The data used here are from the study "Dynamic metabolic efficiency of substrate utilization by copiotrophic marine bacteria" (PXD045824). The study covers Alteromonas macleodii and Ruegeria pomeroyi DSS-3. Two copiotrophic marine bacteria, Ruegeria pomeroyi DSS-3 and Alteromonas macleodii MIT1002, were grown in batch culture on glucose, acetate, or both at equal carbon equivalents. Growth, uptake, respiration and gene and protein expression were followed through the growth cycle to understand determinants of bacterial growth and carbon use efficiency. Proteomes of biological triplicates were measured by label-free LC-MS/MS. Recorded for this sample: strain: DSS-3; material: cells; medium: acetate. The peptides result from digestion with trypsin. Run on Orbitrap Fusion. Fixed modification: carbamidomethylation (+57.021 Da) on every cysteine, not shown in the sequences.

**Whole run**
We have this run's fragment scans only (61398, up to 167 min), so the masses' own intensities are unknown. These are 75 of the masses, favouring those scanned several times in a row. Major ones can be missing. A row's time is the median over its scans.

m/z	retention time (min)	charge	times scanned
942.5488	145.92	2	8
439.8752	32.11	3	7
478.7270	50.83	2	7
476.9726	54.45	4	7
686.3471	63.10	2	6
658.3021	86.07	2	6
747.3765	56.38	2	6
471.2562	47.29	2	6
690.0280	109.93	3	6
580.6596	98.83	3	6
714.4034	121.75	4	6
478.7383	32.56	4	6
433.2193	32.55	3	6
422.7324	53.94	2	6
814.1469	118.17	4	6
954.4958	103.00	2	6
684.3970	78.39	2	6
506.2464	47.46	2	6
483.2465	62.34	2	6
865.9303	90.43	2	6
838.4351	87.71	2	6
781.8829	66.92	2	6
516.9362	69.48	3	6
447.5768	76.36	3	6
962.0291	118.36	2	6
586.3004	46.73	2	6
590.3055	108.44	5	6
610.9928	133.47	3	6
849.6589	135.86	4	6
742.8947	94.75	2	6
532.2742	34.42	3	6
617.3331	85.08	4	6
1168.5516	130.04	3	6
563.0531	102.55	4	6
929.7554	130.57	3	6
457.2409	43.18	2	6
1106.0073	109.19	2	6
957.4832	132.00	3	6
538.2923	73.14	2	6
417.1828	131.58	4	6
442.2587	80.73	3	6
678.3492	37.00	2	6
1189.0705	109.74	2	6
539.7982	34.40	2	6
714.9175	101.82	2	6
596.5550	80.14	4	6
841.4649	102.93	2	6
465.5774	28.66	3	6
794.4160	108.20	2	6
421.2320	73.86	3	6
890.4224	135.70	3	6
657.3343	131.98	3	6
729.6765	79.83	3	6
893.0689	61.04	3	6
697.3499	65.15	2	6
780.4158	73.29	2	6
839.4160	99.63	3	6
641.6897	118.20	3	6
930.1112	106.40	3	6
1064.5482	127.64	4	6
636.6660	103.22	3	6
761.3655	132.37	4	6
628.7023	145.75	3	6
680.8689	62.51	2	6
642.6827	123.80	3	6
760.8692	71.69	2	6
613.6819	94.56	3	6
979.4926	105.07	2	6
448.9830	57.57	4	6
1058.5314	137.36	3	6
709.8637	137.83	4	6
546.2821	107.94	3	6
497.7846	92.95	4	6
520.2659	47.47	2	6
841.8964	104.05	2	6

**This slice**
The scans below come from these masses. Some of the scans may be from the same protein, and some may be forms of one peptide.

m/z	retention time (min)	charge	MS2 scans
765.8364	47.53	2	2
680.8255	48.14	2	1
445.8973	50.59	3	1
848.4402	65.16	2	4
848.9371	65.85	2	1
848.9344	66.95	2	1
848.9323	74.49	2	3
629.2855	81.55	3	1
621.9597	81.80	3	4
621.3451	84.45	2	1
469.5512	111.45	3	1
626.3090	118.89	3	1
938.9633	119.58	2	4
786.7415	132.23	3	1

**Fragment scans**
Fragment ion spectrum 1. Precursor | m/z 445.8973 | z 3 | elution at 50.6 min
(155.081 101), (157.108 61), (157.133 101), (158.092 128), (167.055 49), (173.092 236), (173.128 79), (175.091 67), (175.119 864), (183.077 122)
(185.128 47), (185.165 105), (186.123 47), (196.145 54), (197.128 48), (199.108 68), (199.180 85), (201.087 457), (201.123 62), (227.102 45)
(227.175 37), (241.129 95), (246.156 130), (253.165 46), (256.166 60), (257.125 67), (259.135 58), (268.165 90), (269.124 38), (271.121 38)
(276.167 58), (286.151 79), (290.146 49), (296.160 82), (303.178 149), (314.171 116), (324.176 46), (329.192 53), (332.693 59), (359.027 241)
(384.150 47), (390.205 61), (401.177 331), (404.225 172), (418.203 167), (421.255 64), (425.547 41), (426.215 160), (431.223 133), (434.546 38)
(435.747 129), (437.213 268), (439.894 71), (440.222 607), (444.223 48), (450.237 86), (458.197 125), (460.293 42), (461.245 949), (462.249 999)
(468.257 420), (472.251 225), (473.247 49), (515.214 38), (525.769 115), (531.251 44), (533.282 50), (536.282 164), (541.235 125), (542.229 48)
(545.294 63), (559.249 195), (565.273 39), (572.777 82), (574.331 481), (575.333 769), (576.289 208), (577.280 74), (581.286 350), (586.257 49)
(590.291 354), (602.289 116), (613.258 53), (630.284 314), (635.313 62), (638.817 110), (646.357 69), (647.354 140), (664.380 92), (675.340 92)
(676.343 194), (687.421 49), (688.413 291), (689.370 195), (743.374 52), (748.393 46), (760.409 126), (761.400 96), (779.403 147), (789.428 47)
Peak annotations:
175.12 → y1+ +R
290.15 → y2+ +D
437.21 → y3+ +F
468.26 → y8++
525.77 → y9++ +D
590.29 → y10++ +E
286.15 → b2+ +RE
401.18 → b3+ +D
458.20 → b4+ +G
559.25 → b5+ +T
630.28 → b6+ +A
743.37 → b7+ +I
450.24 → b8++ +R
581.29 → b10++ +FD
157.11 → y1-H2O+
158.09 → y1-NH3+
576.29 → y4-NH3+
689.37 → y5-NH3+
760.41 → y6-NH3+
269.12 → b2-NH3+
384.15 → b3-NH3+
541.24 → b5-H2O+
271.12 → b5-H2O++
613.26 → b6-NH3+
572.78 → b10-NH3++
531.25 → a5+
602.29 → a6+
439.89 → precursor-H2O+++
440.22 → precursor-NH3+++
Potential peptides:
1. REDGTAIRFDR, probability 0.99
Source protein: Large ribosomal subunit protein uL14 (rplN, Q5LW48)
Another precursor seems to contribute: AALYPEAR, charge 2, m/z 445.74; its peaks: y2+ 246.16, b3+ 256.17, y4+ 472.25, y5+ 635.31, y6+ 748.39

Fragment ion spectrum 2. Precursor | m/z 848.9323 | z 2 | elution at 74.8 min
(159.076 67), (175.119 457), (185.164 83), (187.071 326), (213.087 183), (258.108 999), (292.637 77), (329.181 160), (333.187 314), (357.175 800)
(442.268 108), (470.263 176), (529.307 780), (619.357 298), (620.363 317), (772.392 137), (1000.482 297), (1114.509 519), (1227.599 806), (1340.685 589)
Peak annotations:
175.12 → y1+ +R
333.19 → y3+ +GT
529.31 → y5+ +PV
772.39 → y7+ +NE
1000.48 → y9+ +NN
1114.51 → y10+ +N
1227.60 → y11+ +L
1340.69 → y12+ +I
187.07 → b2+ +N[Deamidated]A
258.11 → b3+ +A
357.18 → b4+ +V
470.26 → b5+ +I
159.08 → a2+
329.18 → a4+
Potential peptides:
1. N[Deamidated]AAVILNNNNEPVGTR, probability 0.98
Source protein: Large ribosomal subunit protein uL14 (rplN, Q5LW48)

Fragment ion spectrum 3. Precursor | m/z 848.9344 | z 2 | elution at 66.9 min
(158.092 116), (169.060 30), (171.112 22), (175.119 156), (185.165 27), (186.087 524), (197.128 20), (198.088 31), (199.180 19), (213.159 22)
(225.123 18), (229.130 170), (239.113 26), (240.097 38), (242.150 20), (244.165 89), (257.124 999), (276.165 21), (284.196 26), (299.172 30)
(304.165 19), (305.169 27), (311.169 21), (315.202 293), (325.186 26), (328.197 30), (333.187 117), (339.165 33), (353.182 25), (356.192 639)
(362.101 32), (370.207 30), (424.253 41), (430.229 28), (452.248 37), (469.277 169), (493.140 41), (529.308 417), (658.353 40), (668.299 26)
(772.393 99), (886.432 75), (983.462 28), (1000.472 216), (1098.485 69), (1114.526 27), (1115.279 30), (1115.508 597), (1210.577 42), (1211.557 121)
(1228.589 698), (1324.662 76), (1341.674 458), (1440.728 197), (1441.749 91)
The same precursor as scan 2, but 8 min earlier. A modification may sit on another residue here, which would move the fragments between the two sites. The peaks in common include that scan's y1+, y3+, y5+, y7+ and y9+.
Peak annotations:
175.12 → y1+ +R
276.17 → y2+ +T
333.19 → y3+ +G
529.31 → y5+ +PV
658.35 → y6+ +E
772.39 → y7+ +N
886.43 → y8+ +N
1000.47 → y9+ +N
1115.51 → y10+ +N[Deamidated]
1228.59 → y11+ +L
1341.67 → y12+ +I
186.09 → b2+ +NA
257.12 → b3+ +A
356.19 → b4+ +V
469.28 → b5+ +I
1098.49 → y10-NH3+
1210.58 → y11-H2O+
1211.56 → y11-NH3+
169.06 → b2-NH3+
239.11 → b3-H2O+
240.10 → b3-NH3+
339.17 → b4-NH3+
452.25 → b5-NH3+
158.09 → a2+
229.13 → a3+
328.20 → a4+
171.11 → int(AV)
185.17 → int(VI-CO)
197.13 → int(PV)
213.16 → int(VI)
242.15 → int(AAV)
284.20 → int(AVI)
Potential peptides:
1. NAAVILN[Deamidated]NNNEPVGTR, probability 0.98
Source protein: Large ribosomal subunit protein uL14 (rplN, Q5LW48)

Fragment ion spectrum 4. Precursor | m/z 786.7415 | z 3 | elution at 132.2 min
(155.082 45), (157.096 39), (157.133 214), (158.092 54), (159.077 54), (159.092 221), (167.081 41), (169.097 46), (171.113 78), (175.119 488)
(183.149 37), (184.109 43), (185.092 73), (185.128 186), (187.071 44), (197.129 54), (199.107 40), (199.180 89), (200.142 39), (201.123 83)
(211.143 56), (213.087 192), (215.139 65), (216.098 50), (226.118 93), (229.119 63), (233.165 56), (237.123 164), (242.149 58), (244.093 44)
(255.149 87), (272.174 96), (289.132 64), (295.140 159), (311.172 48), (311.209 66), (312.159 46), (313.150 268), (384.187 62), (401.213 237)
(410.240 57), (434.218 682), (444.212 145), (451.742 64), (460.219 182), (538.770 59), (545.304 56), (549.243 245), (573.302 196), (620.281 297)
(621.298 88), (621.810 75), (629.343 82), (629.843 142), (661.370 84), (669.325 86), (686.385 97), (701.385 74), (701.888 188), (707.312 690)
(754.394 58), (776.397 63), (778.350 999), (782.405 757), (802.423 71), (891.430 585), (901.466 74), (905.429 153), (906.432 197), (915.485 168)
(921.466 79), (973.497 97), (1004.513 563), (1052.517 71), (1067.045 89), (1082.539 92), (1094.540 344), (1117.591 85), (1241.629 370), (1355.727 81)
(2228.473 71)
Peak annotations:
175.12 → y1+ +R
434.22 → y4+ +GAM
549.24 → y5+ +D
620.28 → y6+ +A
707.31 → y7+ +S
778.35 → y8+ +A
891.43 → y9+ +I
1004.51 → y10+ +L
1117.59 → y11+ +I
185.13 → b2+ +AL
242.15 → b3+ +G
444.21 → b5+ +SD
669.33 → b8+ +PAG
782.41 → b9+ +I
1094.54 → b12+ +PSQ
1241.63 → b13+ +F
158.09 → y1-NH3+
289.13 → y2-NH3+
311.17 → b4-H2O+
157.13 → a2+
157.10 → int(PS-CO)
159.08 → int(AS)
167.08 → int(PS-H2O)
169.10 → int(PA)
171.11 → int(LG)
183.15 → int(IP-CO)
185.09 → int(PS)
211.14 → int(IP)
213.09 → int(DP)
216.10 → int(SQ)
226.12 → int(PAG)
244.09 → int(ADG)
295.14 → int(PSQ-H2O)
313.15 → int(PSQ)
460.22 → int(PSQF)
573.30 → int(PSQFI)
686.39 → int(PSQFIL)
Potential peptides:
1. ALGSDPAGIPSQFILIASADGAMR, probability 0.99
Source protein: OmpA family protein (SPO1462, Q5LTF2)
Another precursor seems to contribute: ADPDGPALASQTLLVEDFLPER, charge 3, m/z 785.40; its peaks: b2+ 187.07, y3+ 401.21, y5+ 661.37, y6+ 776.40, y7+ 905.43

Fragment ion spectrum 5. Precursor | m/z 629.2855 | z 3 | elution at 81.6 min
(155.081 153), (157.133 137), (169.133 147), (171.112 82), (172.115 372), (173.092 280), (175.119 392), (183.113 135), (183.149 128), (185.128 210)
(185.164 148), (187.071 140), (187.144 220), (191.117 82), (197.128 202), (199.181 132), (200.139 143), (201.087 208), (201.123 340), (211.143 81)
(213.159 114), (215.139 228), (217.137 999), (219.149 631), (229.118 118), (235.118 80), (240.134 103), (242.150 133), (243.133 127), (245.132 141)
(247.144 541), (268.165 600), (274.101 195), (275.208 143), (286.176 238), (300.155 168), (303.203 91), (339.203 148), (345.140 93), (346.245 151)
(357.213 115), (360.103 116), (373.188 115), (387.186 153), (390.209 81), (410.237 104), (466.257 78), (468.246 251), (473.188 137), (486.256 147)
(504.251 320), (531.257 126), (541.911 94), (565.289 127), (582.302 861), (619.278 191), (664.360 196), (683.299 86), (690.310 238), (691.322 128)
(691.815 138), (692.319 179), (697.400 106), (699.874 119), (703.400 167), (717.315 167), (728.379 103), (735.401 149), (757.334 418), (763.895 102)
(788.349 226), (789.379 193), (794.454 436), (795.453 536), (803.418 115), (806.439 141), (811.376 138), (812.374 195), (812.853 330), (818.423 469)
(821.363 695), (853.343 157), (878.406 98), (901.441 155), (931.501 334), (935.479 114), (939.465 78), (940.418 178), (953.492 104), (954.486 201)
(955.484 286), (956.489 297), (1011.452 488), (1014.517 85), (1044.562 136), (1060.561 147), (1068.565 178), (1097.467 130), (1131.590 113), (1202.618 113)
Peak annotations:
175.12 → y1+ +R
390.21 → y4+ +SGA
504.25 → y5+ +N
619.28 → y6+ +D
690.31 → y7+ +A
789.38 → y8+ +V
691.82 → y13++
757.33 → y14++ +M
821.36 → y15++ +Q
245.13 → b2+ +MI
373.19 → b3+ +Q
1097.47 → b9+
683.30 → y13-NH3++
812.85 → y15-NH3++
217.14 → a2+
692.32 → y13++ M+1
Potential peptides:
1. MIQMQTNLDVADNSGAR + a sodium ion in place of a proton (+21.982 Da) (site open), probability 0.90
Source protein: Large ribosomal subunit protein uL14 (rplN, Q5LW48)

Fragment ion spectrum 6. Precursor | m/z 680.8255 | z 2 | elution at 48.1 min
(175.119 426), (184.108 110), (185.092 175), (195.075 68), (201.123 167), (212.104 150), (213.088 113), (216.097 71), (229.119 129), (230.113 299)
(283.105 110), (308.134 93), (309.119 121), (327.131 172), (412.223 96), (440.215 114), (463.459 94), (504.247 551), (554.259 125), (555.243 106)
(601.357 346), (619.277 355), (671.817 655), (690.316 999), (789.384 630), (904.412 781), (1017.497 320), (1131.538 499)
Compared with scan 5, this peptide measures about 525.20 Da lighter. Shared peaks include that scan's y1+, y5+, y6+, y7+ and y8+.
Peak annotations:
175.12 → y1+ +R
504.25 → y5+
619.28 → y6+ +D
690.32 → y7+ +A
789.38 → y8+ +V
904.41 → y9+ +D
1017.50 → y10+ +L
1131.54 → y11+ +N
230.11 → b2+ +QT
212.10 → b2-H2O+
213.09 → b2-NH3+
327.13 → b3-NH3+
440.22 → b4-NH3+
554.26 → b5-H2O+
555.24 → b5-NH3+
671.82 → precursor-H2O++
201.12 → int(LD-CO)
216.10 → int(TN)
229.12 → int(LD)
Potential peptides:
1. QTNLDVADNSGAR, probability 0.99
Source protein: Large ribosomal subunit protein uL14 (rplN, Q5LW48)

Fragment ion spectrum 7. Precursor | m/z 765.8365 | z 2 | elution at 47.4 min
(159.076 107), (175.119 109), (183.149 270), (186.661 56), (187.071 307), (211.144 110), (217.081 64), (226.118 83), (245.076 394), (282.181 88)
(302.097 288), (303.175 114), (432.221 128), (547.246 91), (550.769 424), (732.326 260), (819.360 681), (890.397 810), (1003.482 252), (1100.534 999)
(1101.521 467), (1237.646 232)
Peak annotations:
175.12 → y1+ +R
303.18 → y3+ +AG
432.22 → y4+ +E
547.25 → y5+ +D
732.33 → y7+ +NA
819.36 → y8+ +S
890.40 → y9+ +A
1003.48 → y10+ +I
1100.53 → y11+ +P
550.77 → y11++
187.07 → b2+ +GE
302.10 → b3+ +D
159.08 → a2+
183.15 → int(PI-CO)
211.14 → int(PI)
217.08 → int(ED-CO)
245.08 → int(ED)
282.18 → int(PIA)
Potential peptides:
1. GEDEPIASNADEAGR, probability 0.99
Source protein: OmpA family protein (SPO1462, Q5LTF2)

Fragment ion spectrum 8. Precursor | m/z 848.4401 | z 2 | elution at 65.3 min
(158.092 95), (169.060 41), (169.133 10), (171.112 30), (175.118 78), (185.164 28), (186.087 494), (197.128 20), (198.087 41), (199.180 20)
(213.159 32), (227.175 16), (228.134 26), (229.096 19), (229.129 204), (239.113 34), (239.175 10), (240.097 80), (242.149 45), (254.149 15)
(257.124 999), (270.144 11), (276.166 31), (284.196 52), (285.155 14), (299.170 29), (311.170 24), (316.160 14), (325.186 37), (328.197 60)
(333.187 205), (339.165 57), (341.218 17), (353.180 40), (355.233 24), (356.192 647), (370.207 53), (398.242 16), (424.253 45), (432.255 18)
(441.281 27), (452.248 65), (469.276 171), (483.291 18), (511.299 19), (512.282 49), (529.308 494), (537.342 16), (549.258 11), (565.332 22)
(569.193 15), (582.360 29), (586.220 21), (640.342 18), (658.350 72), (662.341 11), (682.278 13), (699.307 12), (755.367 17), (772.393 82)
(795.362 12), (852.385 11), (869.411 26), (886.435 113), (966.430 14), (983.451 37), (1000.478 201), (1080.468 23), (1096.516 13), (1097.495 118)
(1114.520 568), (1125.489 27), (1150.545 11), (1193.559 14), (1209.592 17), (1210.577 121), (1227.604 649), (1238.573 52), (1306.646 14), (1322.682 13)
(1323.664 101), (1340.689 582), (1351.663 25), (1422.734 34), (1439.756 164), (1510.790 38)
Compared with scan 2, this peptide measures about 0.98 Da lighter. Recurring here: that scan's y1+, y3+, y5+, y7+, y9+, y10+, y11+ and y12+. Moved by the same mass: scan 2's b2+ to 186.09, b3+ to 257.12, b4+ to 356.19, b5+ to 469.28.
Peak annotations:
175.12 → y1+ +R
276.17 → y2+ +T
333.19 → y3+ +G
432.26 → y4+ +V
529.31 → y5+ +P
658.35 → y6+ +E
772.39 → y7+ +N
886.44 → y8+ +N
1000.48 → y9+ +N
1114.52 → y10+ +N
1227.60 → y11+ +L
1340.69 → y12+ +I
1439.76 → y13+ +V
1510.79 → y14+ +A
186.09 → b2+ +NA
257.12 → b3+ +A
356.19 → b4+ +V
469.28 → b5+ +I
582.36 → b6+ +L
316.16 → y3-NH3+
511.30 → y5-H2O+
512.28 → y5-NH3+
640.34 → y6-H2O+
755.37 → y7-NH3+
869.41 → y8-NH3+
983.45 → y9-NH3+
1096.52 → y10-H2O+
1097.50 → y10-NH3+
1209.59 → y11-H2O+
1210.58 → y11-NH3+
1322.68 → y12-H2O+
1323.66 → y12-NH3+
662.34 → y12-NH3++
1422.73 → y13-NH3+
169.06 → b2-NH3+
239.11 → b3-H2O+
240.10 → b3-NH3+
339.17 → b4-NH3+
452.25 → b5-NH3+
565.33 → b6-NH3+
1150.55 → b11-NH3+
158.09 → a2+
229.13 → a3+
328.20 → a4+
441.28 → a5+
169.13 → int(PV-CO)
171.11 → int(AV)
185.16 → int(VI-CO)
197.13 → int(PV)
199.18 → int(IL-CO)
213.16 → int(VI)
227.18 → int(IL)
228.13 → int(LN)
242.15 → int(AAV)
254.15 → int(PVG)
284.20 → int(AVI)
341.22 → int(ILN)
355.23 → int(AAVI)
Potential peptides:
1. NAAVILNNNNEPVGTR, probability 0.99
Source protein: Large ribosomal subunit protein uL14 (rplN, Q5LW48)

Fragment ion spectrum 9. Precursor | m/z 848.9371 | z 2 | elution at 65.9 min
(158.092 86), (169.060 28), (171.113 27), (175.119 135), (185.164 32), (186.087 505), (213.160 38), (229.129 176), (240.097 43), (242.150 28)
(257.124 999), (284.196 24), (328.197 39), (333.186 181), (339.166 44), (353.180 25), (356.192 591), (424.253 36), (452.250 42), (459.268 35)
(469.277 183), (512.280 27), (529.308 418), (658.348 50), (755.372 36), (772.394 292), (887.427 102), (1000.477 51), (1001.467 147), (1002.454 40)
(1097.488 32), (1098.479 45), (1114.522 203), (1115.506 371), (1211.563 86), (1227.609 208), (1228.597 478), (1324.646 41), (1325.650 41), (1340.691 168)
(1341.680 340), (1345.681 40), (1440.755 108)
The same precursor as scan 3. A modification may sit on another residue here, which would move the fragments between the two sites. The peaks in common include scan 3's y1+, y3+, y5+, y6+, y7+, y10+, y11+ and y12+.
Peak annotations:
175.12 → y1+ +R
333.19 → y3+ +GT
529.31 → y5+ +PV
658.35 → y6+ +E
772.39 → y7+ +N
887.43 → y8+ +N[Deamidated]
1001.47 → y9+ +N
1115.51 → y10+ +N
1228.60 → y11+ +L
1341.68 → y12+ +I
1440.76 → y13+ +V
186.09 → b2+ +NA
257.12 → b3+ +A
356.19 → b4+ +V
469.28 → b5+ +I
512.28 → y5-NH3+
755.37 → y7-NH3+
1097.49 → y10-H2O+
1098.48 → y10-NH3+
1211.56 → y11-NH3+
1324.65 → y12-NH3+
169.06 → b2-NH3+
240.10 → b3-NH3+
339.17 → b4-NH3+
452.25 → b5-NH3+
158.09 → a2+
229.13 → a3+
328.20 → a4+
171.11 → int(AV)
185.16 → int(VI-CO)
213.16 → int(VI)
242.15 → int(AAV)
284.20 → int(AVI)
1325.65 → y12-NH3+ M+1
Potential peptides:
1. NAAVILNNN[Deamidated]NEPVGTR, probability 0.95
Source protein: Large ribosomal subunit protein uL14 (rplN, Q5LW48)

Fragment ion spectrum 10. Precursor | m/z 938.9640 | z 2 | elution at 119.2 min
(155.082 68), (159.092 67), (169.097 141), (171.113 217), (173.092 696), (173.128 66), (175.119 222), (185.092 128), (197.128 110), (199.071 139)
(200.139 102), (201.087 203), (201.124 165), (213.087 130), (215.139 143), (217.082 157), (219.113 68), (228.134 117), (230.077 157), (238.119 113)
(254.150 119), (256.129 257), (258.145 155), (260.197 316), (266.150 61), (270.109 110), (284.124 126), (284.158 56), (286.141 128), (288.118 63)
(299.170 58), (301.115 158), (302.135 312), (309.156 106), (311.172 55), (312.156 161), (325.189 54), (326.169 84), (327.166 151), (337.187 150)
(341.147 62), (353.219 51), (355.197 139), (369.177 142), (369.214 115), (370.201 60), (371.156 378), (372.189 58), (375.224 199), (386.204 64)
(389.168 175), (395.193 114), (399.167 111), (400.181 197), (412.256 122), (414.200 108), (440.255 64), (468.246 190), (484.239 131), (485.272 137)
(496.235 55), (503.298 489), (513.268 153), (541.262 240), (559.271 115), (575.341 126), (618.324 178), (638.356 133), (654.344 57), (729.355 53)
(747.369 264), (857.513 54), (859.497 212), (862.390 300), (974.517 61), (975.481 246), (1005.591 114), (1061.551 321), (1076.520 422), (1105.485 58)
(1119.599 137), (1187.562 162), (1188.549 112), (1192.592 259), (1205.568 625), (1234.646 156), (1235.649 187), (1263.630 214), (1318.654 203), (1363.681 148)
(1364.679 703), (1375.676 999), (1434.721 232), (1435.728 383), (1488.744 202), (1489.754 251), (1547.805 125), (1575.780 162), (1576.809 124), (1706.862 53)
Peak annotations:
260.20 → y2+ +LK
503.30 → y4+ +GW
618.32 → y5+ +D
747.37 → y6+ +E
862.39 → y7+ +D
975.48 → y8+ +L
1076.52 → y9+ +T
1205.57 → y10+ +E
1318.65 → y11+ +I
1375.68 → y12+ +G
1488.74 → y13+ +L
1575.78 → y14+ +S
173.09 → b2+ +TA
302.14 → b3+ +E
389.17 → b4+ +S
559.27 → b6+ +LG
729.36 → y6-H2O+
1187.56 → y10-H2O+
1188.55 → y10-NH3+
155.08 → b2-H2O+
284.12 → b3-H2O+
371.16 → b4-H2O+
484.24 → b5-H2O+
541.26 → b6-H2O+
654.34 → b7-H2O+
171.11 → int(LG)
173.13 → int(SL-CO)
197.13 → int(TL-H2O)
199.07 → int(ES-H2O)
201.09 → int(AE)
201.12 → int(SL)
215.14 → int(TL)
217.08 → int(ES)
258.15 → int(SLG)
270.11 → int(AES-H2O)
288.12 → int(AES)
159.09 → Imm-W
1489.75 → y13+ M+1
Potential peptides:
1. TAESLGIETLDEDGWLK, probability 0.99
Source protein: DNA ligase (ligA, Q5LST6)

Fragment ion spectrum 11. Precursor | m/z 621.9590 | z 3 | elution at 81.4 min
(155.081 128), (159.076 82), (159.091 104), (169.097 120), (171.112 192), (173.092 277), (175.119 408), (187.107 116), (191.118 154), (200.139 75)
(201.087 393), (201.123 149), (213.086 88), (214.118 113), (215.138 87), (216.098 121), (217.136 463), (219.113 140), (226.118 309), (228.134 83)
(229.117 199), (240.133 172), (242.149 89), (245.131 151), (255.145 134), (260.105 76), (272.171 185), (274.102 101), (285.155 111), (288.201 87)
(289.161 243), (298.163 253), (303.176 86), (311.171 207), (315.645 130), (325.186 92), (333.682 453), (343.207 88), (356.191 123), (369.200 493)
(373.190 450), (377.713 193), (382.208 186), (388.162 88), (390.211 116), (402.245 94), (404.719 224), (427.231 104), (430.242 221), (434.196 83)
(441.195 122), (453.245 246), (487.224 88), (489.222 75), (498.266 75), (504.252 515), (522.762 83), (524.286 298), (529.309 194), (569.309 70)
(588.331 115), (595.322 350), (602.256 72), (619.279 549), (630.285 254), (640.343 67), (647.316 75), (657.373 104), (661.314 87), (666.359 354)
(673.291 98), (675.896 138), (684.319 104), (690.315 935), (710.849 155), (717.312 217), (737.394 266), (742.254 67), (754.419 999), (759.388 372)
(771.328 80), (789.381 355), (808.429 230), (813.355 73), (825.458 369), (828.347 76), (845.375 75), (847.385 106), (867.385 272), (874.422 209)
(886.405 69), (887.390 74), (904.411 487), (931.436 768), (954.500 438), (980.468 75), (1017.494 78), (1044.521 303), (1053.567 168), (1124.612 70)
Relative to scan 5, the neutral mass is about 21.98 Da lighter. Shared peaks include that scan's b2+, b3+, y1+, y4+, y5+, y6+, y7+ and y8+.
Peak annotations:
175.12 → y1+ +R
303.18 → y3+ +GA
390.21 → y4+ +S
504.25 → y5+ +N
619.28 → y6+ +D
690.32 → y7+ +A
789.38 → y8+ +V
904.41 → y9+ +D
1017.49 → y10+ +L
245.13 → b2+ +MI
373.19 → b3+ +Q
847.39 → b7+
487.22 → y5-NH3+
602.26 → y6-NH3+
673.29 → y7-NH3+
886.41 → y9-H2O+
887.39 → y9-NH3+
217.14 → a2+
216.10 → int(SGA)
388.16 → int(QMQ)
Potential peptides:
1. MIQMQTNLDVADNSGAR, probability 0.99
Source protein: Large ribosomal subunit protein uL14 (rplN, Q5LW48)

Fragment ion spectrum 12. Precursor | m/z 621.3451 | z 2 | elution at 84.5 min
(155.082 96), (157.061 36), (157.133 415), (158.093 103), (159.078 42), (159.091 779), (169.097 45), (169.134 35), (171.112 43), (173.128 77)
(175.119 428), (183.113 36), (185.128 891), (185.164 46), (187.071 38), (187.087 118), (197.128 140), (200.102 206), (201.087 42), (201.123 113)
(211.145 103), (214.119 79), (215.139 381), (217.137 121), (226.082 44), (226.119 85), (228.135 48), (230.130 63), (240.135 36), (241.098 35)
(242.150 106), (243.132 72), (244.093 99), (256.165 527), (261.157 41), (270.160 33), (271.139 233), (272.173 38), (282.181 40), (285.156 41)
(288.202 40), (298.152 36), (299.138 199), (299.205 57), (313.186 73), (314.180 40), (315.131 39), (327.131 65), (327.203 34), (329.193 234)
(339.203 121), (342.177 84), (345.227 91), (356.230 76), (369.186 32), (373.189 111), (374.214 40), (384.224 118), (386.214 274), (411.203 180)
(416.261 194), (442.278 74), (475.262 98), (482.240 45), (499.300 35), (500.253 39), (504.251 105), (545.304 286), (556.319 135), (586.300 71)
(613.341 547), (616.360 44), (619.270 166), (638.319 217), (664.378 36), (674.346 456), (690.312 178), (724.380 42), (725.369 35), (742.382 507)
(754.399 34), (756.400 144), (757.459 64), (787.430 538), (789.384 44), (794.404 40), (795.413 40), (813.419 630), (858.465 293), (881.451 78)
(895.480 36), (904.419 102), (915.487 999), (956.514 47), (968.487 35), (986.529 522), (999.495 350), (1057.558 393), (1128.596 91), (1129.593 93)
Peak annotations:
175.12 → y1+ +R
288.20 → y2+ +L
345.23 → y3+ +G
416.26 → y4+ +A
545.30 → y5+ +E
674.35 → y6+ +E
787.43 → y7+ +L
858.47 → y8+ +A
915.49 → y9+ +G
986.53 → y10+ +A
1057.56 → y11+ +A
1128.60 → y12+ +A
185.13 → b2+ +LA
256.17 → b3+ +A
327.20 → b4+ +A
384.22 → b5+ +G
158.09 → y1-NH3+
157.13 → a2+
299.21 → a4+
356.23 → a5+
171.11 → int(GL)
200.10 → int(AAG)
201.09 → int(EA)
214.12 → int(AAA)
242.15 → int(GAL)
271.14 → int(AAAG)
313.19 → int(AGAL)
1129.59 → y12+ M+1
Potential peptides:
1. LAAAGALEEAGLR, probability 0.99
Source protein: DUF3179 domain-containing protein (SPO2232, Q5LR97)
Another precursor seems to contribute: ELWAEGGIGPGR, charge 2, m/z 621.32; its peaks: b2+ 243.13, y3+ 329.19, y4+ 386.21, y5+ 499.30, b4+ 500.25, y6+ 556.32, y7+ 613.34, y8+ 742.38, y9+ 813.42, y10+ 999.50

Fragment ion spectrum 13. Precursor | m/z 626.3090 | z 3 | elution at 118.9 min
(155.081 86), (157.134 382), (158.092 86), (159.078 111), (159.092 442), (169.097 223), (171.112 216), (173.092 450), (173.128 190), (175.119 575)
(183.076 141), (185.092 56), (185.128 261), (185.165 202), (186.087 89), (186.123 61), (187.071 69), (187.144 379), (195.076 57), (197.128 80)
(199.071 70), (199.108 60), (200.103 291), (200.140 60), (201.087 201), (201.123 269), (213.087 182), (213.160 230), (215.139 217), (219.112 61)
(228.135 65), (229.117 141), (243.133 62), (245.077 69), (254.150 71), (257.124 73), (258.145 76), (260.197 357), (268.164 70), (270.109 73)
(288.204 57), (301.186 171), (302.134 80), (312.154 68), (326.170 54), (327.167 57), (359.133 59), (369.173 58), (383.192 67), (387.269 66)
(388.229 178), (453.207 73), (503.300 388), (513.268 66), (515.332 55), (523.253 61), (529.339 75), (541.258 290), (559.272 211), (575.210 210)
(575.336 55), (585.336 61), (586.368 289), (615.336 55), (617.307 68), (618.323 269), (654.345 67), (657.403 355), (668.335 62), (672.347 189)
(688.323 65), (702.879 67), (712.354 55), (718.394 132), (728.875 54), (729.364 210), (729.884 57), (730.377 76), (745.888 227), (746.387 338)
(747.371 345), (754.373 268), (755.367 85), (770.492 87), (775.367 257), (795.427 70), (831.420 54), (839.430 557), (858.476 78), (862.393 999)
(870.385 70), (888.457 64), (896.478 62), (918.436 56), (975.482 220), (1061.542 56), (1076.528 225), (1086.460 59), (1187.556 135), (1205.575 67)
The same neutral mass as scan 10, in a different charge state and at about the same time. Recurring here: that scan's y2+, y4+, y5+, y6+, y7+, y8+, y9+ and y10+.
Peak annotations:
260.20 → y2+ +LK
503.30 → y4+ +GW
618.32 → y5+ +D
747.37 → y6+ +E
862.39 → y7+ +D
975.48 → y8+ +L
1076.53 → y9+ +T
1205.58 → y10+ +E
173.09 → b2+ +TA
302.13 → b3+ +E
559.27 → b6+ +SLG
672.35 → b7+ +I
729.36 → y6-H2O+
1187.56 → y10-H2O+
155.08 → b2-H2O+
541.26 → b6-H2O+
654.35 → b7-H2O+
258.15 → int(SLG)
359.13 → int(DGW)
159.09 → Imm-W
Potential peptides:
1. TAESLGIETLDEDGWLK, probability 0.99
Source protein: DNA ligase (ligA, Q5LST6)

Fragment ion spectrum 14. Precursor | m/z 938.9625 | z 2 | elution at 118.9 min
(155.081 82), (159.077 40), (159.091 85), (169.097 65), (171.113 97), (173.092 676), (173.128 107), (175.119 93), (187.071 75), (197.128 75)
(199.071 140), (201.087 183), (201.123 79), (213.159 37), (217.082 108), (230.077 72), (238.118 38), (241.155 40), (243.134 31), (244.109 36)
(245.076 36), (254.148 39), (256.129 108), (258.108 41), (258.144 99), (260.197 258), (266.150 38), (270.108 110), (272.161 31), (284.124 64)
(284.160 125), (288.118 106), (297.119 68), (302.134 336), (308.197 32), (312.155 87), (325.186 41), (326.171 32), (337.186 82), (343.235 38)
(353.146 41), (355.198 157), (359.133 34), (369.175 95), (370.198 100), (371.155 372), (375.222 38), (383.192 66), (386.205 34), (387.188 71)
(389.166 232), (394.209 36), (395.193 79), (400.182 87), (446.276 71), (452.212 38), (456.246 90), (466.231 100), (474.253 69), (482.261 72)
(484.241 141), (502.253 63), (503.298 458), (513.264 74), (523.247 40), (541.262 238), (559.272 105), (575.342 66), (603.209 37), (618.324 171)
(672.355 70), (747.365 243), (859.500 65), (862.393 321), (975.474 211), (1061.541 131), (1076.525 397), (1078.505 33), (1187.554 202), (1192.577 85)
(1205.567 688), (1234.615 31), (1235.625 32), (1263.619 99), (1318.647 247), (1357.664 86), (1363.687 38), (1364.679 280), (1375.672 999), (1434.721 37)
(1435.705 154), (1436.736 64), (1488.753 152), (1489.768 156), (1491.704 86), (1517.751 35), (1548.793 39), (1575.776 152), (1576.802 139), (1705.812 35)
Same precursor as scan 10 and at about the same time. Recurring here: scan 10's y7+, y8+, y9+, y10+, y11+, y12+, y13+ and y14+.
Peak annotations:
260.20 → y2+ +LK
446.28 → y3+ +W
503.30 → y4+ +G
618.32 → y5+ +D
747.37 → y6+ +E
862.39 → y7+ +D
975.47 → y8+ +L
1076.53 → y9+ +T
1205.57 → y10+ +E
1318.65 → y11+ +I
1375.67 → y12+ +G
1488.75 → y13+ +L
1575.78 → y14+ +S
173.09 → b2+ +TA
302.13 → b3+ +E
389.17 → b4+ +S
502.25 → b5+ +L
559.27 → b6+ +G
672.36 → b7+ +I
1187.55 → y10-H2O+
1357.66 → y12-H2O+
155.08 → b2-H2O+
284.12 → b3-H2O+
371.16 → b4-H2O+
484.24 → b5-H2O+
541.26 → b6-H2O+
474.25 → a5+
171.11 → int(LG)
173.13 → int(SL-CO)
199.07 → int(ES-H2O)
201.09 → int(AE)
201.12 → int(SL)
217.08 → int(ES)
243.13 → int(IE)
244.11 → int(GW)
245.08 → int(DE)
258.14 → int(SLG)
270.11 → int(AES-H2O)
288.12 → int(AES)
359.13 → int(DGW)
387.19 → int(ESLG)
159.09 → Imm-W
1489.77 → y13+ M+1
Potential peptides:
1. TAESLGIETLDEDGWLK, probability 0.99
Source protein: DNA ligase (ligA, Q5LST6)

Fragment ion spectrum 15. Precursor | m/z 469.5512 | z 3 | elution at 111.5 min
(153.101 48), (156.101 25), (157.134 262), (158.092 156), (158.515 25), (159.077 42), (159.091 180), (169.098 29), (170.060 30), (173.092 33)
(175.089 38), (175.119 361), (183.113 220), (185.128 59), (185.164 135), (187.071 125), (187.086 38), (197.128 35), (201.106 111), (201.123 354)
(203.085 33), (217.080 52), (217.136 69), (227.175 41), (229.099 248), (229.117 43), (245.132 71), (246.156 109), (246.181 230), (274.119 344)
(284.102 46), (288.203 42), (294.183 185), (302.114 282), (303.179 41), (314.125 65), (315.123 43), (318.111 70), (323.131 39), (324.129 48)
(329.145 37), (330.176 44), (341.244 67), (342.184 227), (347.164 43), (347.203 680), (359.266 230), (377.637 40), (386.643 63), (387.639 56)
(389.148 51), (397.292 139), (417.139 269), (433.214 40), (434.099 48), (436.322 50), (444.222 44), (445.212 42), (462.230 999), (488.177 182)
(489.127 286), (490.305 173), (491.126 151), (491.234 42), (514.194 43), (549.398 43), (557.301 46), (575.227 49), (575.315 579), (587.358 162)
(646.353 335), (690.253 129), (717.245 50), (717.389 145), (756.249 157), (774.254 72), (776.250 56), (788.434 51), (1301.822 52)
Peak annotations:
175.12 → y1+ +R
246.16 → y2+ +A
347.20 → y3+ +T
462.23 → y4+ +D
575.32 → y5+ +L
646.35 → y6+ +A
717.39 → y7+ +A
302.11 → b2+ +DW
417.14 → b3+ +D
488.18 → b4+ +A
690.25 → b6+ +MA
158.09 → y1-NH3+
330.18 → y3-NH3+
444.22 → y4-H2O+
557.30 → y5-H2O+
284.10 → b2-H2O+
274.12 → a2+
389.15 → a3+
157.13 → int(AL-CO)
159.08 → int(DA-CO)
173.09 → int(TA)
175.09 → int(AM-CO)
185.13 → int(AL)
187.07 → int(DA)
201.12 → int(LD-CO)
203.09 → int(AM)
217.08 → int(DT)
229.12 → int(LD)
318.11 → int(DAM)
159.09 → Imm-W
Potential peptides:
1. DWDAMAAALDTAR, probability 0.99
Source protein: DNA ligase (ligA, Q5LST6)

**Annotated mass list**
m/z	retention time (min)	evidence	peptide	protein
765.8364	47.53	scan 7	GEDEPIASNADEAGR	OmpA family protein (Q5LTF2)
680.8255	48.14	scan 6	QTNLDVADNSGAR	rplN
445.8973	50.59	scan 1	REDGTAIRFDR	rplN
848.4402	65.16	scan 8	NAAVILNNNNEPVGTR	rplN
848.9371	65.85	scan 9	NAAVILNNN[Deamidated]NEPVGTR	rplN
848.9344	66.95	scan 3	NAAVILN[Deamidated]NNNEPVGTR	rplN
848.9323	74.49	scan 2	N[Deamidated]AAVILNNNNEPVGTR	rplN
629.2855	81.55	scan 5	MIQMQTNLDVADNSGAR plus a sodium ion in place of a proton (+21.982 Da), site not determined	rplN
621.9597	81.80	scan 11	MIQMQTNLDVADNSGAR	rplN
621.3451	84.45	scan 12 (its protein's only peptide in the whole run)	LAAAGALEEAGLR	DUF3179 domain-containing protein (Q5LR97) (rests on one peptide)
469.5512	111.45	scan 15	DWDAMAAALDTAR	ligA
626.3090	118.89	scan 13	TAESLGIETLDEDGWLK	ligA
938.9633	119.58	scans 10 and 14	TAESLGIETLDEDGWLK	ligA
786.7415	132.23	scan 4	ALGSDPAGIPSQFILIASADGAMR	OmpA family protein (Q5LTF2)

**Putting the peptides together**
- Scans 1, 2, 3, 5, 6, 8, 9 and 11: 4 peptides of Large ribosomal subunit protein uL14 (rplN, Q5LW48). These scans cover residues 1-17 and 71-97 of its 122 residues.
- Scans 4 and 7: 2 peptides of OmpA family protein (SPO1462, Q5LTF2). These scans cover residues 248-271 and 390-404 of its 415 residues.
- Scans 10, 13, 14 and 15: 2 peptides of DNA ligase (ligA, Q5LST6). These scans cover residues 552-564 and 718-734 of its 739 residues.